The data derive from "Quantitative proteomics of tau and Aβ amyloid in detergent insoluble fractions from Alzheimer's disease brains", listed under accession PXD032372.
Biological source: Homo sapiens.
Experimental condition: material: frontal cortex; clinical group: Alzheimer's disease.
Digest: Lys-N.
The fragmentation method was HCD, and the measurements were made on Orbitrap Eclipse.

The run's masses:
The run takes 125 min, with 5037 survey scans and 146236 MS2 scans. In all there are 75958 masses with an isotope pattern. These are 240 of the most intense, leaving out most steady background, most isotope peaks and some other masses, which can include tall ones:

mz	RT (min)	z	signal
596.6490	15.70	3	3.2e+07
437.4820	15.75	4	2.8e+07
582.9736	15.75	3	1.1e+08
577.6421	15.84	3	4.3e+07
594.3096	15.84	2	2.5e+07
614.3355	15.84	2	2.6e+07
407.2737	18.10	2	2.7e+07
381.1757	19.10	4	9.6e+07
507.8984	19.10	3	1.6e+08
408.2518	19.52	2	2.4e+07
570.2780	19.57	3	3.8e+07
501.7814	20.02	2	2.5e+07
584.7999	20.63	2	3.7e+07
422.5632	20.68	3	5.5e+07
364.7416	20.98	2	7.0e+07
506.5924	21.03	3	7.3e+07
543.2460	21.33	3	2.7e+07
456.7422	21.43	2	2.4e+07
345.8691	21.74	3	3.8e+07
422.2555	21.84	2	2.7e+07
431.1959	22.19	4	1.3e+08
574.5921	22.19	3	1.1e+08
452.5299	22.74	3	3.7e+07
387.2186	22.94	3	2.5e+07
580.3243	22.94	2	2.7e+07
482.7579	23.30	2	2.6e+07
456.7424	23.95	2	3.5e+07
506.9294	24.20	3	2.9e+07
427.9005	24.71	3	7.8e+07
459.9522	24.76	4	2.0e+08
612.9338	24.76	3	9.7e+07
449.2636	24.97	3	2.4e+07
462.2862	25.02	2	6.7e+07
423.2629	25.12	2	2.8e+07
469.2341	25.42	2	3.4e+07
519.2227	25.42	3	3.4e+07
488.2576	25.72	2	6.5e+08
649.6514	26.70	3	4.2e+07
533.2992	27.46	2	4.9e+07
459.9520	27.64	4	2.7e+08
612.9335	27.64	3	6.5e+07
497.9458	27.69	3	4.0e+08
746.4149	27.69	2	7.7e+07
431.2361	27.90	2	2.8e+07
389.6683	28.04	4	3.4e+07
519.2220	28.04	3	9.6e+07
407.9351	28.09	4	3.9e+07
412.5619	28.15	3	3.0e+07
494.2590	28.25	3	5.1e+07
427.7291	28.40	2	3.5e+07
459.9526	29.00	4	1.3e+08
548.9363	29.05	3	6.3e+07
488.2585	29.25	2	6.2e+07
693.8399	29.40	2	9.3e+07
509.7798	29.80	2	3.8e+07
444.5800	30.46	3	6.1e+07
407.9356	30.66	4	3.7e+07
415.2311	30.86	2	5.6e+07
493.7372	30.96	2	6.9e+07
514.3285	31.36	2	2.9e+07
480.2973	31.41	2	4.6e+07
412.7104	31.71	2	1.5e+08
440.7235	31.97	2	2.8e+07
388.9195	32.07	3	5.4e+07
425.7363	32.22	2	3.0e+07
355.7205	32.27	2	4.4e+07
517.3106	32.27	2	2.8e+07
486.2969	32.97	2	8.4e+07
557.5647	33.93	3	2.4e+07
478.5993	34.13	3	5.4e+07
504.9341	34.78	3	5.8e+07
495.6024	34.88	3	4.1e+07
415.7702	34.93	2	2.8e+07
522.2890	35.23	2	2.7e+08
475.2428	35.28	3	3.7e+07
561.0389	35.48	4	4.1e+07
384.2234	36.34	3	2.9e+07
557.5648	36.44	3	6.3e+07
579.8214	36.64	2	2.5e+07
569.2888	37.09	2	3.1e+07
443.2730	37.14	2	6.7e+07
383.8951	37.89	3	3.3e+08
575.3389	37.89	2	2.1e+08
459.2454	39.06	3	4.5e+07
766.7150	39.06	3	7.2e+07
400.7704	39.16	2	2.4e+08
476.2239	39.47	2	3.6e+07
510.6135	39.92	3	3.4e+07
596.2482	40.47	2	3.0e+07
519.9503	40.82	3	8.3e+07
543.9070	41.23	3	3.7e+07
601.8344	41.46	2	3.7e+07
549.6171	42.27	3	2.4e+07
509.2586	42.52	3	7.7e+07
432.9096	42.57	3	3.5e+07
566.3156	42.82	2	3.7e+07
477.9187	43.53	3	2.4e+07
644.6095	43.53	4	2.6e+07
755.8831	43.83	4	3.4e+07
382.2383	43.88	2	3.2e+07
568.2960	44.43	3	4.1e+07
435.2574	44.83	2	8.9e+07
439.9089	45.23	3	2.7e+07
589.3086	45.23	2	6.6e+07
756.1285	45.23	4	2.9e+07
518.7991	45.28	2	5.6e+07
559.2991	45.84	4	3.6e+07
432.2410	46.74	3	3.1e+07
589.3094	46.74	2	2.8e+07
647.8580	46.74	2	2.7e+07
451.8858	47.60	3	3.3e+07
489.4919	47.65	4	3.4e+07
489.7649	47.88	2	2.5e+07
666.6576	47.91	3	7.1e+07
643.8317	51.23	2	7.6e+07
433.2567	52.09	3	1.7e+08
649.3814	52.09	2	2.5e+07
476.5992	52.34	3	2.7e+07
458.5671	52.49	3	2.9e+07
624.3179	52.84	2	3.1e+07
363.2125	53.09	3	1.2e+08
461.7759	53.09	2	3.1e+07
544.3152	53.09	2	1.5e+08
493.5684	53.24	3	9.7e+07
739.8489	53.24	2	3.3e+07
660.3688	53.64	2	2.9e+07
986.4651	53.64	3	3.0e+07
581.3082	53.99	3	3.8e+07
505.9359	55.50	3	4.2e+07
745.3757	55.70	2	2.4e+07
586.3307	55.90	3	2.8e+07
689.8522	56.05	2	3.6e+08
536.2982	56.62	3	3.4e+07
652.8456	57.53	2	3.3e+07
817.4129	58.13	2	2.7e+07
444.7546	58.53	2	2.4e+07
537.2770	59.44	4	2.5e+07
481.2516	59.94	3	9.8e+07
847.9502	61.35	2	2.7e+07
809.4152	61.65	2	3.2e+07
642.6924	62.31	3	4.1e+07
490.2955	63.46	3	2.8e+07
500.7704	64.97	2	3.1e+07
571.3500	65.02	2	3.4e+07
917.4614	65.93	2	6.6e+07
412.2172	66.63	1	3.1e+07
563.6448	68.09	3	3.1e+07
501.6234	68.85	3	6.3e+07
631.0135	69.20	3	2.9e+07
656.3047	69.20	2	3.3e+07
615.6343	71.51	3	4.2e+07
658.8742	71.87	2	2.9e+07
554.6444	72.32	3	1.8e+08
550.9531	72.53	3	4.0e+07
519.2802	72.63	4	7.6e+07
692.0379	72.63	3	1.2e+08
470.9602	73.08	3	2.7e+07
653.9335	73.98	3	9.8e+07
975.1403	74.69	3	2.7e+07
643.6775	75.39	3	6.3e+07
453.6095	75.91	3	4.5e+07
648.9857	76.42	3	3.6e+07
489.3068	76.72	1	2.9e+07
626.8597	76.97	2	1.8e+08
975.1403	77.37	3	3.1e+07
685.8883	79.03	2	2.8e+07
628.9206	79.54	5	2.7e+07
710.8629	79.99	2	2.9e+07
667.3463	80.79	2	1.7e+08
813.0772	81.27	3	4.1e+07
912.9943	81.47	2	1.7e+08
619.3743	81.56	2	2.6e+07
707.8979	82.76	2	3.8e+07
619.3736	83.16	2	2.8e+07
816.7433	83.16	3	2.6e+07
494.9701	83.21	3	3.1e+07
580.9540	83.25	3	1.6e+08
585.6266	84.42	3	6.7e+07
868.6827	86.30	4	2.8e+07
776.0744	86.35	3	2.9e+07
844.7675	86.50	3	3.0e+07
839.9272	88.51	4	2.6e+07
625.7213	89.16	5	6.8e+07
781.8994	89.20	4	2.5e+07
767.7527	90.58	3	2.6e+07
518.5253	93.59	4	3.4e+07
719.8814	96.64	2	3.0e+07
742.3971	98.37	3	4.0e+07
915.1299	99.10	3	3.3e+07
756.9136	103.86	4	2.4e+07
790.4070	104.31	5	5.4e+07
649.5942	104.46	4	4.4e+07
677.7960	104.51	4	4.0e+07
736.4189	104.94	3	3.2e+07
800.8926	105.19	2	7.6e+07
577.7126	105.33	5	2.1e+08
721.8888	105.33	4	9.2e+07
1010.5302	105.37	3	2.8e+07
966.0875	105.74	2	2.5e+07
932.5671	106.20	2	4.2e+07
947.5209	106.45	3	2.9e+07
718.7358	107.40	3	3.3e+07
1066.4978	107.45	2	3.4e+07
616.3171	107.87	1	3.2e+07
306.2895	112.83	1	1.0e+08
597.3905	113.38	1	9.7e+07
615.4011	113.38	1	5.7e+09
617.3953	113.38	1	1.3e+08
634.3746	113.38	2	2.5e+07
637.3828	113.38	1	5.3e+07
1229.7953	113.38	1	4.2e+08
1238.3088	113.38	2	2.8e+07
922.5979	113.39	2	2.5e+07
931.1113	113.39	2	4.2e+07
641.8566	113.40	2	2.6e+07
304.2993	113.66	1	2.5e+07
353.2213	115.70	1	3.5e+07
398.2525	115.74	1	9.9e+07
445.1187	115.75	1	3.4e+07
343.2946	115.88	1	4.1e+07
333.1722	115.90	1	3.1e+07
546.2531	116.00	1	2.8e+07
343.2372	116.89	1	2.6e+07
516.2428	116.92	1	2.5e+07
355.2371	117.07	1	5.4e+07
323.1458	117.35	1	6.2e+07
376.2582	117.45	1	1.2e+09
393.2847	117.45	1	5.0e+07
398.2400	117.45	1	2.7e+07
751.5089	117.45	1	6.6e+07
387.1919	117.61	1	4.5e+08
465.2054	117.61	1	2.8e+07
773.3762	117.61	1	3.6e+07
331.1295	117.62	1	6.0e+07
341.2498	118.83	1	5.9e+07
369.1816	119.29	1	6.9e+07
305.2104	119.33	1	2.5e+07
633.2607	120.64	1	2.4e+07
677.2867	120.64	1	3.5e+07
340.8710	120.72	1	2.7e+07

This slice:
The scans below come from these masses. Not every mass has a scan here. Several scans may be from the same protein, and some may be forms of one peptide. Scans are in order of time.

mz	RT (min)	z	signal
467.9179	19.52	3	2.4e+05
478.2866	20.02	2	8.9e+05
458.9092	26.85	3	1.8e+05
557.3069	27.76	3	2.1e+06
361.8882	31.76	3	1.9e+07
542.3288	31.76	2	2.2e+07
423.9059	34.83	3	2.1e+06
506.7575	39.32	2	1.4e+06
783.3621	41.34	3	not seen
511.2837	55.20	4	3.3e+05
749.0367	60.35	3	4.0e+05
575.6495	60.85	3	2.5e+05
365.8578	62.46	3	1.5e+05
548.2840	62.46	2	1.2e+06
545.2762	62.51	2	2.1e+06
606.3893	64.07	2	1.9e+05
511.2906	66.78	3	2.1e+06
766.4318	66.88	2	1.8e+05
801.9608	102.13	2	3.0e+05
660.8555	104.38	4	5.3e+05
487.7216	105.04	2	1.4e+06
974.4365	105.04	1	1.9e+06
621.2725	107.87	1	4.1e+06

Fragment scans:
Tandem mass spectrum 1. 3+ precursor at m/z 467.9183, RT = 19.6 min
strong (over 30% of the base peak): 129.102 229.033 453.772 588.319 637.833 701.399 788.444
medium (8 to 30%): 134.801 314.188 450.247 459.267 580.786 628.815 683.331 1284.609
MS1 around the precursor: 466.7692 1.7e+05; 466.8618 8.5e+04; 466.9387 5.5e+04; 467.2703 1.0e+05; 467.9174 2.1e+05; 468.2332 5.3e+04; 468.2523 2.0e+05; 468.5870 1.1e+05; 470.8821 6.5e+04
Labelled peaks: 588.319 [y5], 788.444 [y7], 701.399 [y6], 628.815 [y12-NH3 2+], 683.331 [b7-H2O], 580.786 [y11 2+]
Peptide: KLDGEASINNRKG
ID confidence: 0.90
Source protein: Activator of 90 kDa heat shock protein ATPase homolog 1 (AHSA1, O95433)

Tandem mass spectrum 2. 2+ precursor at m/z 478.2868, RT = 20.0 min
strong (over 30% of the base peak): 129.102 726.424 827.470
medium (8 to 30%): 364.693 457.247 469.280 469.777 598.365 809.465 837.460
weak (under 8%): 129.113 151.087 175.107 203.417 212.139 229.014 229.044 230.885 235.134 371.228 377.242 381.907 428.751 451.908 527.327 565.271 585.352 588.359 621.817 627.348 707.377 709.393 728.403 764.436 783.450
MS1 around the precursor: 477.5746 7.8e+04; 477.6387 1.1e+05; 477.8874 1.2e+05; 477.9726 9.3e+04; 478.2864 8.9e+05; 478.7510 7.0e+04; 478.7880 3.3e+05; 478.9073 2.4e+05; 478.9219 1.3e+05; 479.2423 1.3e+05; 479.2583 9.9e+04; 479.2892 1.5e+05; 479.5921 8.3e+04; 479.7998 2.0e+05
Labelled peaks: 827.470 [y8], 726.424 [y7], 598.365 [y6], 469.777 [p-NH3 2+], 469.280 [p-H2O 2+], 457.247 [internal TQAR], 809.465 [y8-H2O], 527.327 [y5], 129.113 [immonium R], 371.228 [y4], 175.107 [y2], 709.393 [y7-NH3], 764.436 [b7-NH3], 212.139 [b2-H2O]
Peptide: KTQARPVGV
ID confidence: 0.99
Source protein: Activator of 90 kDa heat shock protein ATPase homolog 1 (AHSA1, O95433)

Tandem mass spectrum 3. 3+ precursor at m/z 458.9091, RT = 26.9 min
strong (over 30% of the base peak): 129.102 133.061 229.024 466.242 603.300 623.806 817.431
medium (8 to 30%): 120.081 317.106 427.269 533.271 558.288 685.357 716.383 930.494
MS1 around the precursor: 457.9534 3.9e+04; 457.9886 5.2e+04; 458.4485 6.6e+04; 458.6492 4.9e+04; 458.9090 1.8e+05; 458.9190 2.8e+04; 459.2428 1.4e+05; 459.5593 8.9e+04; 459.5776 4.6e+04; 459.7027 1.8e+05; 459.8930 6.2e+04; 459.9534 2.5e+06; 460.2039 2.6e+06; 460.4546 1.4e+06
Labelled peaks: 603.300 [y4], 623.806 [y11 2+], 817.431 [y6], 466.242 [y3], 716.383 [y5], 558.288 [b6], 317.106 [internal SGGD]
Peptide: KSGGDLTLHYRQ
ID confidence: 0.90
Source protein: WD repeat-containing protein 48 (WDR48, Q8TAF3)

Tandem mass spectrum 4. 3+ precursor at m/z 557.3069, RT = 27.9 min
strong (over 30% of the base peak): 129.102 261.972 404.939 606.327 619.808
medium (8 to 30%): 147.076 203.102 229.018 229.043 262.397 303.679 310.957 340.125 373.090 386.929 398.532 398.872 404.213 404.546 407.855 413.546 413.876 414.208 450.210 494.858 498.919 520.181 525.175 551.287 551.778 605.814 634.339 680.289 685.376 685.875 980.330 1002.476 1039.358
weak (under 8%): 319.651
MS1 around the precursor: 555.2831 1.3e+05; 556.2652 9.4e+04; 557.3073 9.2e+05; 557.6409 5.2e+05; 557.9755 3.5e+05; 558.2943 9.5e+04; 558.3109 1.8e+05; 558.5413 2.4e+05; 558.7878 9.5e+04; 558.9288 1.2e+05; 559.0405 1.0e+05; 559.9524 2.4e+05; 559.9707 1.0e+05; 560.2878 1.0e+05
Labelled peaks: none
Peptide: no peptide assigned

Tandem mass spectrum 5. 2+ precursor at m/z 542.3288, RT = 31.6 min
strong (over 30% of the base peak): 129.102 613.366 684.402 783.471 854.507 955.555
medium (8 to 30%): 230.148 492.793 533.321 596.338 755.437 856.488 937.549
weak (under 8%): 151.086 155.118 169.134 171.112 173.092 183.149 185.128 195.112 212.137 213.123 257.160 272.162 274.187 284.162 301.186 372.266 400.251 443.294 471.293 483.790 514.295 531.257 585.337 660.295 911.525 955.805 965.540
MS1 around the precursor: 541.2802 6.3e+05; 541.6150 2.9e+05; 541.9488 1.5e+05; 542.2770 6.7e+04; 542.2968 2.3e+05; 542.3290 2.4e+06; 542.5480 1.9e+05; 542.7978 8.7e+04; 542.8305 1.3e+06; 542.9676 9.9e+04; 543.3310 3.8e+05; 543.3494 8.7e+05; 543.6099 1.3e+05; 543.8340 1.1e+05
Labelled peaks: 955.555 [y9], 854.507 [y8], 684.402 [y6], 613.366 [y5], 783.471 [y7], 533.321 [p-H2O 2+], 937.549 [y9-H2O], 596.338 [y5-NH3], 230.148 [b2], 212.137 [b2-H2O], 471.293 [b5], 443.294 [a5], 400.251 [b4], 274.187 [y2], 173.092 [internal TA], 272.162 [internal TAV], 483.790 [b9 2+], 301.186 [b3], 284.162 [b3-NH3], 213.123 [b2-NH3], 171.112 [internal AV], 257.160 [y2-NH3]
Peptide: KTAVAPIERV
ID confidence: 0.99
Source protein: ADP/ATP translocase 1 (SLC25A4, P12235) (or a close relative)

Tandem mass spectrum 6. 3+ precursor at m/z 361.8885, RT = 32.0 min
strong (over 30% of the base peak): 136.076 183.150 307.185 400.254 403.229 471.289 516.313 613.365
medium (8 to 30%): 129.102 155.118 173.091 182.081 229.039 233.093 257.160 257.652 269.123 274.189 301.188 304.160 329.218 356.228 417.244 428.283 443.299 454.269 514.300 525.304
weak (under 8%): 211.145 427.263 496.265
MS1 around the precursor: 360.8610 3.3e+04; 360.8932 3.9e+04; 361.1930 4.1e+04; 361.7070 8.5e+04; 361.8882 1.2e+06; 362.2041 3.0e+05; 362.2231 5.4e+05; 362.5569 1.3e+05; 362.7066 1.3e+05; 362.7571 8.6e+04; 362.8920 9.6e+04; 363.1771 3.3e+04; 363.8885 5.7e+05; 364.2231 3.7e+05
Same neutral mass as scan 5, in a different charge state and at about the same time. Shared peaks include scan 5's b3, b4, b5, y2 and y5.
Labelled peaks: 613.365 [y5], 516.313 [y4], 403.229 [y3], 307.185 [y5 2+], 400.254 [b4], 471.289 [b5], 183.150 [internal PI-CO], 301.188 [b3], 443.299 [a5], 257.160 [y2-NH3], 274.189 [y2], 173.091 [internal TA], 454.269 [b5-NH3], 211.145 [internal PI]
Peptide: KTAVAPIERV
ID confidence: 0.99
Source protein: ADP/ATP translocase 1 (SLC25A4, P12235) (or a close relative)

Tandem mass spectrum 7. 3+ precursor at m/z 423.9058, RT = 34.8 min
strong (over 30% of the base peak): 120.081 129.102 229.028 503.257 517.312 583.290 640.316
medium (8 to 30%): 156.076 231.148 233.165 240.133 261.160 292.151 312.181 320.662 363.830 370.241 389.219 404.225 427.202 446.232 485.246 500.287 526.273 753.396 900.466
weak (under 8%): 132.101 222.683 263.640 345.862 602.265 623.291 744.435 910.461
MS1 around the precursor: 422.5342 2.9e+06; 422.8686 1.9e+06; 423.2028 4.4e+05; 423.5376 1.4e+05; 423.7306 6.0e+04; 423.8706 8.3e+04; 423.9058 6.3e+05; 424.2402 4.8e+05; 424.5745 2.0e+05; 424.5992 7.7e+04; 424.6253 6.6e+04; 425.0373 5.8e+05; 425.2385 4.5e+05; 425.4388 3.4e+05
Labelled peaks: 640.316 [y6], 517.312 [b4], 120.081 [b2-H2O 2+], 583.290 [y5], 427.202 [y3], 320.662 [y6 2+], 292.151 [y5 2+], 500.287 [b4-NH3], 753.396 [y7], 233.165 [internal LF-CO], 370.241 [b3], 900.466 [y8], 240.133 [b2-NH3], 526.273 [y4], 156.076 [y1], 312.181 [y2], 389.219 [internal QLF], 261.160 [internal LF], 263.640 [y4 2+], 623.291 [y6-NH3], 744.435 [b7]
Peptide: KQLFLGGVDRH
ID confidence: 0.99
Source protein: ADP/ATP translocase 1 (SLC25A4, P12235)

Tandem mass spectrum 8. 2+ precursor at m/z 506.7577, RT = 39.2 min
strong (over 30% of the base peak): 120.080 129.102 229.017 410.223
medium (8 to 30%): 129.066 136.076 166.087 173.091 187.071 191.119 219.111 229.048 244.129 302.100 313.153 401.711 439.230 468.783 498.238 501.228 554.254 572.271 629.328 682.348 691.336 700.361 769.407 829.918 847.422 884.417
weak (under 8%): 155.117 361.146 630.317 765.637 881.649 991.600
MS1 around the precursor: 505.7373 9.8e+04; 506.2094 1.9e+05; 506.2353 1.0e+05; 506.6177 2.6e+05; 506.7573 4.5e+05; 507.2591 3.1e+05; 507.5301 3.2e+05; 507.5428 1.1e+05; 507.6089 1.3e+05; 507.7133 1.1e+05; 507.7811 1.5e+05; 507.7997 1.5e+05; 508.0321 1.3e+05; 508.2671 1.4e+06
Labelled peaks: 120.080 [immonium F], 166.087 [y1], 884.417 [y8], 700.361 [b7], 313.153 [y2], 682.348 [b7-H2O], 847.422 [b8], 501.228 [b5], 629.328 [b6], 498.238 [p-NH3 2+], 302.100 [internal DEG], 244.129 [b2]
Peptide: KDEGAKAFF
ID confidence: 0.99
Source protein: ADP/ATP translocase 1 (SLC25A4, P12235)

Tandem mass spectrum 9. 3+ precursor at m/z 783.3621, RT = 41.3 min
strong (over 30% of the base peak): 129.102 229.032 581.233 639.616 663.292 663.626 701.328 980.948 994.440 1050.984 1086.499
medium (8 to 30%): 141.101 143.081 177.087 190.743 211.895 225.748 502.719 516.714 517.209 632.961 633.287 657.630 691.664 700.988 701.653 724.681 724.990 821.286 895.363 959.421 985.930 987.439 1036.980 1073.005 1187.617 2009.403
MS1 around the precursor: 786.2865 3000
Labelled peaks: 994.440 [b16 2+], 581.233 [b9 2+], 1050.984 [b17 2+], 1086.499 [b18 2+], 177.087 [y2], 895.363 [b7], 516.714 [b8 2+], 985.930 [b16-NH3 2+], 1187.617 [y11]
Peptide: KC[Carbamidomethyl]FSEENHEPLRTQC[Carbamidomethyl]ALAAS
ID confidence: 0.90
Source protein: Vacuolar protein sorting-associated protein 35 (VPS35, Q96QK1)

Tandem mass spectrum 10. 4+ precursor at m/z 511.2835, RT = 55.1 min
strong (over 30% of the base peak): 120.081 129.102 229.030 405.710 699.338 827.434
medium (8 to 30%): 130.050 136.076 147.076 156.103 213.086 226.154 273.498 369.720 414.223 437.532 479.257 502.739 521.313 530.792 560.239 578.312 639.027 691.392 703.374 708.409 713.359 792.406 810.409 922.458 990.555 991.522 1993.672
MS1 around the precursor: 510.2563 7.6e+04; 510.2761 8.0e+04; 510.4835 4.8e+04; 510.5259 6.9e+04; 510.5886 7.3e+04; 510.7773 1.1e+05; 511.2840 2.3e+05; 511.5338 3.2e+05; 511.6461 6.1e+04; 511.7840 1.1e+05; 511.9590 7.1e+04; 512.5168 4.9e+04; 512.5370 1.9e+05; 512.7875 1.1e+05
Labelled peaks: 120.081 [immonium F], 405.710 [b7-NH3 2+], 827.434 [b7], 414.223 [b7 2+], 810.409 [b7-NH3], 130.050 [y1-NH3], 147.076 [y1], 226.154 [internal PK], 691.392 [y5], 213.086 [internal DP], 578.312 [y4], 990.555 [y8]
Peptide: KARINEDPKDALLRQFQ
ID confidence: 0.90
Source protein: Kinesin-like protein KIF3A (KIF3A, Q9Y496)

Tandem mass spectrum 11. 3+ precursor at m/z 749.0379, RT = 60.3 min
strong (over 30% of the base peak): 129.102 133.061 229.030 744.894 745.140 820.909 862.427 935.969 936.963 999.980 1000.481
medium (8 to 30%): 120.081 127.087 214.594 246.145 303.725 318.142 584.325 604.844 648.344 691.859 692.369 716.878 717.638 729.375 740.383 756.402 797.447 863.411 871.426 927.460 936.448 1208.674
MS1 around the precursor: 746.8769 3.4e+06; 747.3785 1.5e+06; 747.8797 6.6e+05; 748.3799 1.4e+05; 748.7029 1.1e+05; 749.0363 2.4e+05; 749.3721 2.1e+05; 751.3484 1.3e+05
Labelled peaks: 133.061 [y1], 1000.481 [b17 2+ M+1], 862.427 [b15-H2O 2+], 999.980 [b17 2+], 820.909 [b14 2+], 935.969 [b16 2+], 927.460 [b16-NH3 2+], 246.145 [y2], 691.859 [b12 2+], 604.844 [b10 2+], 871.426 [b15 2+], 756.402 [b13 2+], 1208.674 [b10], 648.344 [b11 2+]
Peptide: KIREDLPNLESSEETEQIN via the M+1 peak
ID confidence: 0.99
Source protein: Vacuolar protein sorting-associated protein 35 (VPS35, Q96QK1)

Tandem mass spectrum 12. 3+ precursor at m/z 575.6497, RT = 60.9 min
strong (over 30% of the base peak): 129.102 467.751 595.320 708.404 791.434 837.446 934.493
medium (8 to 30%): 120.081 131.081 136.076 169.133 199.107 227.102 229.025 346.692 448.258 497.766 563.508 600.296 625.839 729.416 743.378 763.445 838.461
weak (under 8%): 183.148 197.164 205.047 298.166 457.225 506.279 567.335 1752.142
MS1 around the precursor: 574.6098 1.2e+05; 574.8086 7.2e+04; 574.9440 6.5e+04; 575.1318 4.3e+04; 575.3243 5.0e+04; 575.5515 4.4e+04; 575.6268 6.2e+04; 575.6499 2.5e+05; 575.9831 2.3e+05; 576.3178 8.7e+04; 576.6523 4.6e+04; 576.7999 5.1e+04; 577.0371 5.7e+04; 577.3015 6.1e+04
Labelled peaks: 595.320 [b7], 934.493 [y8], 708.404 [y6], 837.446 [y7], 467.751 [y8 2+], 791.434 [b9], 763.445 [a9], 136.076 [immonium Y], 199.107 [internal PE-CO], 448.258 [internal PPGPV], 346.692 [b8 2+], 227.102 [internal PE], 298.166 [b7 2+]
Peptide: KGSAPPGPVPEGSIRIY
ID confidence: 0.90
Source protein: Glutathione S-transferase omega-1 (GSTO1, P78417)

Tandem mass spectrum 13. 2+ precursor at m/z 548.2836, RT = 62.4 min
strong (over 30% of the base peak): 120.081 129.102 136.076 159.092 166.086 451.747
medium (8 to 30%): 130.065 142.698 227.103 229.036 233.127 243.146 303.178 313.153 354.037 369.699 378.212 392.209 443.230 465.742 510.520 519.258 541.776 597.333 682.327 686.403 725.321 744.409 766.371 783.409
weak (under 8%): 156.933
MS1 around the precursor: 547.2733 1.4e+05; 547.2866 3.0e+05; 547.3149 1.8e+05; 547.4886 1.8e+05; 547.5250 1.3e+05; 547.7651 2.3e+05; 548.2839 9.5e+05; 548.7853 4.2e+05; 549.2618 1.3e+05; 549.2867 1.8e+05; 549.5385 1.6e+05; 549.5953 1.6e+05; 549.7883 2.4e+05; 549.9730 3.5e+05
Labelled peaks: 120.081 [immonium F], 159.092 [immonium W], 166.086 [y1], 227.103 [internal PE], 783.409 [b6], 313.153 [y2], 725.321 [y5], 597.333 [b5], 243.146 [b2], 392.209 [b6 2+], 465.742 [b7 2+]
Peptide: KNKPEWFF
ID confidence: 0.95
Source protein: Glutathione S-transferase omega-1 (GSTO1, P78417)

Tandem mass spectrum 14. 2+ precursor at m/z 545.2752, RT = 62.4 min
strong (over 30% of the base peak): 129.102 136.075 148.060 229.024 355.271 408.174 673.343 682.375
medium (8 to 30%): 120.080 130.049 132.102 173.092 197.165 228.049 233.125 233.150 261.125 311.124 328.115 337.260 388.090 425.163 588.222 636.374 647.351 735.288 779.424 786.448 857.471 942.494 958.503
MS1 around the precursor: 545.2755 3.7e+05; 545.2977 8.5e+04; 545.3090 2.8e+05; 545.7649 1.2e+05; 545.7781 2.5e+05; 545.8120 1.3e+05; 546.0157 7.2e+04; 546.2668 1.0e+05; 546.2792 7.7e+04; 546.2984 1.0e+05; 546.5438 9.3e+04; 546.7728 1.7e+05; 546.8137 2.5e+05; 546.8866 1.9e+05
Labelled peaks: 682.375 [b6], 136.075 [immonium Y], 355.271 [b3], 148.060 [y1], 408.174 [y3], 735.288 [y6], 261.125 [internal PY], 328.115 [internal PDD], 337.260 [b3-H2O], 130.049 [y1-H2O], 311.124 [y2], 425.163 [internal PDDP], 779.424 [b7], 942.494 [b8]
Peptide: KLLPDDPYE
ID confidence: 0.99
Source protein: Glutathione S-transferase omega-1 (GSTO1, P78417)

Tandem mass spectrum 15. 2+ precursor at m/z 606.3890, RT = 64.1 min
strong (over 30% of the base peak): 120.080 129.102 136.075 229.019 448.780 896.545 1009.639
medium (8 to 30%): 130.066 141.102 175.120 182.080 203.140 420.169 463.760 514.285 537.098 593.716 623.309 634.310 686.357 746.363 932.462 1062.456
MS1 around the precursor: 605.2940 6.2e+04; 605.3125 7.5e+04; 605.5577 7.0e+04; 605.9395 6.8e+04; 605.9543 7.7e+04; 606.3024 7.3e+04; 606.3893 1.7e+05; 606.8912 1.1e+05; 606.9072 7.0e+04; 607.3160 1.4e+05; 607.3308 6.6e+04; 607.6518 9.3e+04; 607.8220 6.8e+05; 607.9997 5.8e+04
Labelled peaks: 1009.639 [b10], 448.780 [b9 2+], 896.545 [b9], 203.140 [y2]
Peptide: KKVIVGGVDLLA
ID confidence: 0.60
Alternatives: something else - 0.40
Source protein: Kinesin-like protein KIF3A (KIF3A, Q9Y496), if the peptide is right

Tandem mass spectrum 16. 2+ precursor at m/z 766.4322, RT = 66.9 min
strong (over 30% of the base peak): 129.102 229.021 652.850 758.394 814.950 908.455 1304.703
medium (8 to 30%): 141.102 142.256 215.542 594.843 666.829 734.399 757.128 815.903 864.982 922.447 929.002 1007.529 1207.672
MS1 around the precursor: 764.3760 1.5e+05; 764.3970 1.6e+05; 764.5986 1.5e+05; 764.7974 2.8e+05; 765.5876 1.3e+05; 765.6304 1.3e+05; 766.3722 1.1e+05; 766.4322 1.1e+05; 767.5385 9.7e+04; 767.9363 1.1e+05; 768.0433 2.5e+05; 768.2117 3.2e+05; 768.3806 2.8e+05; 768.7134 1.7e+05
Labelled peaks: 1304.703 [y12], 908.455 [y8], 652.850 [y12 2+], 1007.529 [y9]
Peptide: KVPSLVGSFIRSQN
ID confidence: 0.60
Alternatives: something else - 0.40
Source protein: Glutathione S-transferase omega-1 (GSTO1, P78417), if the peptide is right

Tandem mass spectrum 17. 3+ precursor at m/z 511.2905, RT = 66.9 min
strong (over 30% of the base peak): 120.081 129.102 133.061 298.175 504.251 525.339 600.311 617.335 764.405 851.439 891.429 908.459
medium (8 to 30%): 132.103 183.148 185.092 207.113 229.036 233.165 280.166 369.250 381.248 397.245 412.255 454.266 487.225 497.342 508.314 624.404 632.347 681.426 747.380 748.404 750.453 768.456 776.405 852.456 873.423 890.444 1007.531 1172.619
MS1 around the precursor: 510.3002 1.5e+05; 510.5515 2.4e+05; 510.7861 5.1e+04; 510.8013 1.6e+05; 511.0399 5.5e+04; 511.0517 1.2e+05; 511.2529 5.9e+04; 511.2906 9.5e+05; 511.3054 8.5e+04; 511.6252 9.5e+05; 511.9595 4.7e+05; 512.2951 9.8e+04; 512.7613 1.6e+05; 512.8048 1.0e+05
Labelled peaks: 908.459 [y8], 120.081 [immonium F], 617.335 [y5], 525.339 [b5], 298.175 [internal PSL], 891.429 [y8-NH3], 764.405 [y6], 133.061 [y1], 504.251 [y4], 600.311 [y5-NH3], 851.439 [y7], 497.342 [a5], 397.245 [internal VPSL], 487.225 [y4-NH3], 280.166 [internal PSL-H2O], 185.092 [internal PS], 747.380 [y6-NH3], 681.426 [b7], 890.444 [y8-H2O], 412.255 [b4], 750.453 [b8-H2O], 768.456 [b8], 508.314 [b5-NH3], 454.266 [internal PSLVG], 624.404 [b6], 1007.531 [y9]
Peptide: KVPSLVGSFIRSQN
ID confidence: 0.99
Source protein: Glutathione S-transferase omega-1 (GSTO1, P78417)

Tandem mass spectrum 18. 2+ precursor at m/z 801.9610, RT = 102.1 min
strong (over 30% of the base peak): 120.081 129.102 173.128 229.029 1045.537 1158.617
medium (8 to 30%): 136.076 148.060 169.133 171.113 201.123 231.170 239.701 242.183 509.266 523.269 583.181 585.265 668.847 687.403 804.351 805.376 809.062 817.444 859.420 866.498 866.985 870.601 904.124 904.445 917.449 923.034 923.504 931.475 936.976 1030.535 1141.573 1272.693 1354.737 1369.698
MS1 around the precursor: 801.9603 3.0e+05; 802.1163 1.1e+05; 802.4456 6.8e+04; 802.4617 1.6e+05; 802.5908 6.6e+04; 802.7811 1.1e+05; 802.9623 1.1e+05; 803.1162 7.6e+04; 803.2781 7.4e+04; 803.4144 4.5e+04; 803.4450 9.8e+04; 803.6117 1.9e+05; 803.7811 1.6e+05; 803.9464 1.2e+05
Labelled peaks: 1045.537 [b9], 1158.617 [b10], 136.076 [immonium Y], 523.269 [b9 2+], 1354.737 [b12-H2O], 231.170 [y2], 817.444 [b7], 242.183 [b2]
Peptide: KIPVDTYNNILTVL
ID confidence: 0.90
Source protein: Vacuolar protein sorting-associated protein 35 (VPS35, Q96QK1)

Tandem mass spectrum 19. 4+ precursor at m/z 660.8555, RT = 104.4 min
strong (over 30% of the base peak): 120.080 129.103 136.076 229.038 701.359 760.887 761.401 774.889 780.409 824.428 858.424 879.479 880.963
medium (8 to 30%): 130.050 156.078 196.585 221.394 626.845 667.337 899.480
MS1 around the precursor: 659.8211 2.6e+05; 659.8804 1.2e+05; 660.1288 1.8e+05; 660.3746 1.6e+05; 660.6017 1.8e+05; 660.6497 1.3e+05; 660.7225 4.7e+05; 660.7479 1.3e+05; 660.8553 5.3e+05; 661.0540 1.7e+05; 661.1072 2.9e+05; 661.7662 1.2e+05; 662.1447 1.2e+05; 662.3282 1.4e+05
Labelled peaks: 129.103 [y1-H2O], 120.080 [b3-H2O 2+], 824.428 [b16 2+], 780.409 [y6], 774.889 [b15 2+], 701.359 [b14 2+], 879.479 [y7], 880.963 [b17 2+], 136.076 [immonium Y], 667.337 [y5]
Peptide: KGAWSNVLRGM[Oxidation]GGAFVLVLYDELK via the M+1 peak
ID confidence: 0.70
Alternatives: KGAWSNVLRGM[Oxidation]GGAFVLVLYDEIK via the M+1 peak - 0.20
These differ only by I and L, which have the same mass.
Source protein: ADP/ATP translocase 1 (SLC25A4, P12235) (or a close relative)

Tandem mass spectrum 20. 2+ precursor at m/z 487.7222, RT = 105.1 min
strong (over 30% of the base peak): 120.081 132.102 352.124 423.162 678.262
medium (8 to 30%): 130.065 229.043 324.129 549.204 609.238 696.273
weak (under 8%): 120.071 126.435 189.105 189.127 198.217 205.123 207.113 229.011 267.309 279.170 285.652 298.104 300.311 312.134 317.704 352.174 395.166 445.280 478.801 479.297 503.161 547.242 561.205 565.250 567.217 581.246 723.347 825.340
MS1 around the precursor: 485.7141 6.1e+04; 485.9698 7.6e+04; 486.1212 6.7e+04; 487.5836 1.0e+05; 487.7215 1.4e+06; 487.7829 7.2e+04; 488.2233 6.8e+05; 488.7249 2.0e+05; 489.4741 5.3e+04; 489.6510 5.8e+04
Labelled peaks: 120.081 [immonium F], 423.162 [b4], 678.262 [b6-H2O], 352.124 [b3], 132.102 [y1], 696.273 [b6], 609.238 [b5], 324.129 [a3], 279.170 [y2], 395.166 [a4], 581.246 [a5]
Peptide: [Acetyl]-GDHAWSFL
ID confidence: 0.99
Source protein: ADP/ATP translocase 1 (SLC25A4, P12235)

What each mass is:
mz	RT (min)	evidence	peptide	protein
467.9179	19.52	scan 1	KLDGEASINNRKG	AHSA1
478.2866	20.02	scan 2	KTQARPVGV	AHSA1
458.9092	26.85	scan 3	KSGGDLTLHYRQ	WDR48
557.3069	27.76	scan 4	unlabelled	-
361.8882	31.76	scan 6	KTAVAPIERV	SLC25A4 (or a close relative)
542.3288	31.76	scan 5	KTAVAPIERV	SLC25A4 (or a close relative)
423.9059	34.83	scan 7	KQLFLGGVDRH	SLC25A4
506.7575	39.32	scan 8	KDEGAKAFF	SLC25A4
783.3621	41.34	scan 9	KC[Carbamidomethyl]FSEENHEPLRTQC[Carbamidomethyl]ALAAS	VPS35
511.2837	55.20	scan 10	KARINEDPKDALLRQFQ	KIF3A
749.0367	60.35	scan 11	KIREDLPNLESSEETEQIN via the M+1 peak	VPS35
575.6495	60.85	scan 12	KGSAPPGPVPEGSIRIY	GSTO1
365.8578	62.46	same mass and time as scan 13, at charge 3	KNKPEWFF	GSTO1
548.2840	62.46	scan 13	KNKPEWFF	GSTO1
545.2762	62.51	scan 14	KLLPDDPYE	GSTO1
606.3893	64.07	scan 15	KKVIVGGVDLLA (uncertain)	KIF3A, if the peptide is right
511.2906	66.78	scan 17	KVPSLVGSFIRSQN	GSTO1
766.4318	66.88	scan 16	KVPSLVGSFIRSQN (uncertain)	GSTO1, if the peptide is right
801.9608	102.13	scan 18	KIPVDTYNNILTVL	VPS35
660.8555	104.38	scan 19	KGAWSNVLRGM[Oxidation]GGAFVLVLYDELK via the M+1 peak (I or L uncertain)	SLC25A4 (or a close relative)
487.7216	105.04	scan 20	[Acetyl]-GDHAWSFL	SLC25A4
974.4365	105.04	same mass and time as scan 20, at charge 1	[Acetyl]-GDHAWSFL	SLC25A4
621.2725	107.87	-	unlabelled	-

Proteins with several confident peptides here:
- Scans 1 and 2: 2 peptides of Activator of 90 kDa heat shock protein ATPase homolog 1 (AHSA1, O95433). These scans cover residues 63-75 and 194-202 of its 338 residues.
- Scans 5, 6, 7, 8, 19 and 20: 5 peptides of ADP/ATP translocase 1 (SLC25A4, P12235). These scans cover residues 2-9, 23-32, 96-106 and 263-295 of its 298 residues. 2 of the peptides could also come from a close relative.
- Scans 9, 11 and 18: 3 peptides of Vacuolar protein sorting-associated protein 35 (VPS35, Q96QK1). These scans cover residues 403-416, 639-658 and 749-767 of its 796 residues.
- Scans 12, 13, 14 and 17: 4 peptides of Glutathione S-transferase omega-1 (GSTO1, P78417). These scans cover residues 11-27, 57-64, 101-109 and 122-135 of its 241 residues. Scan 16 may belong here too.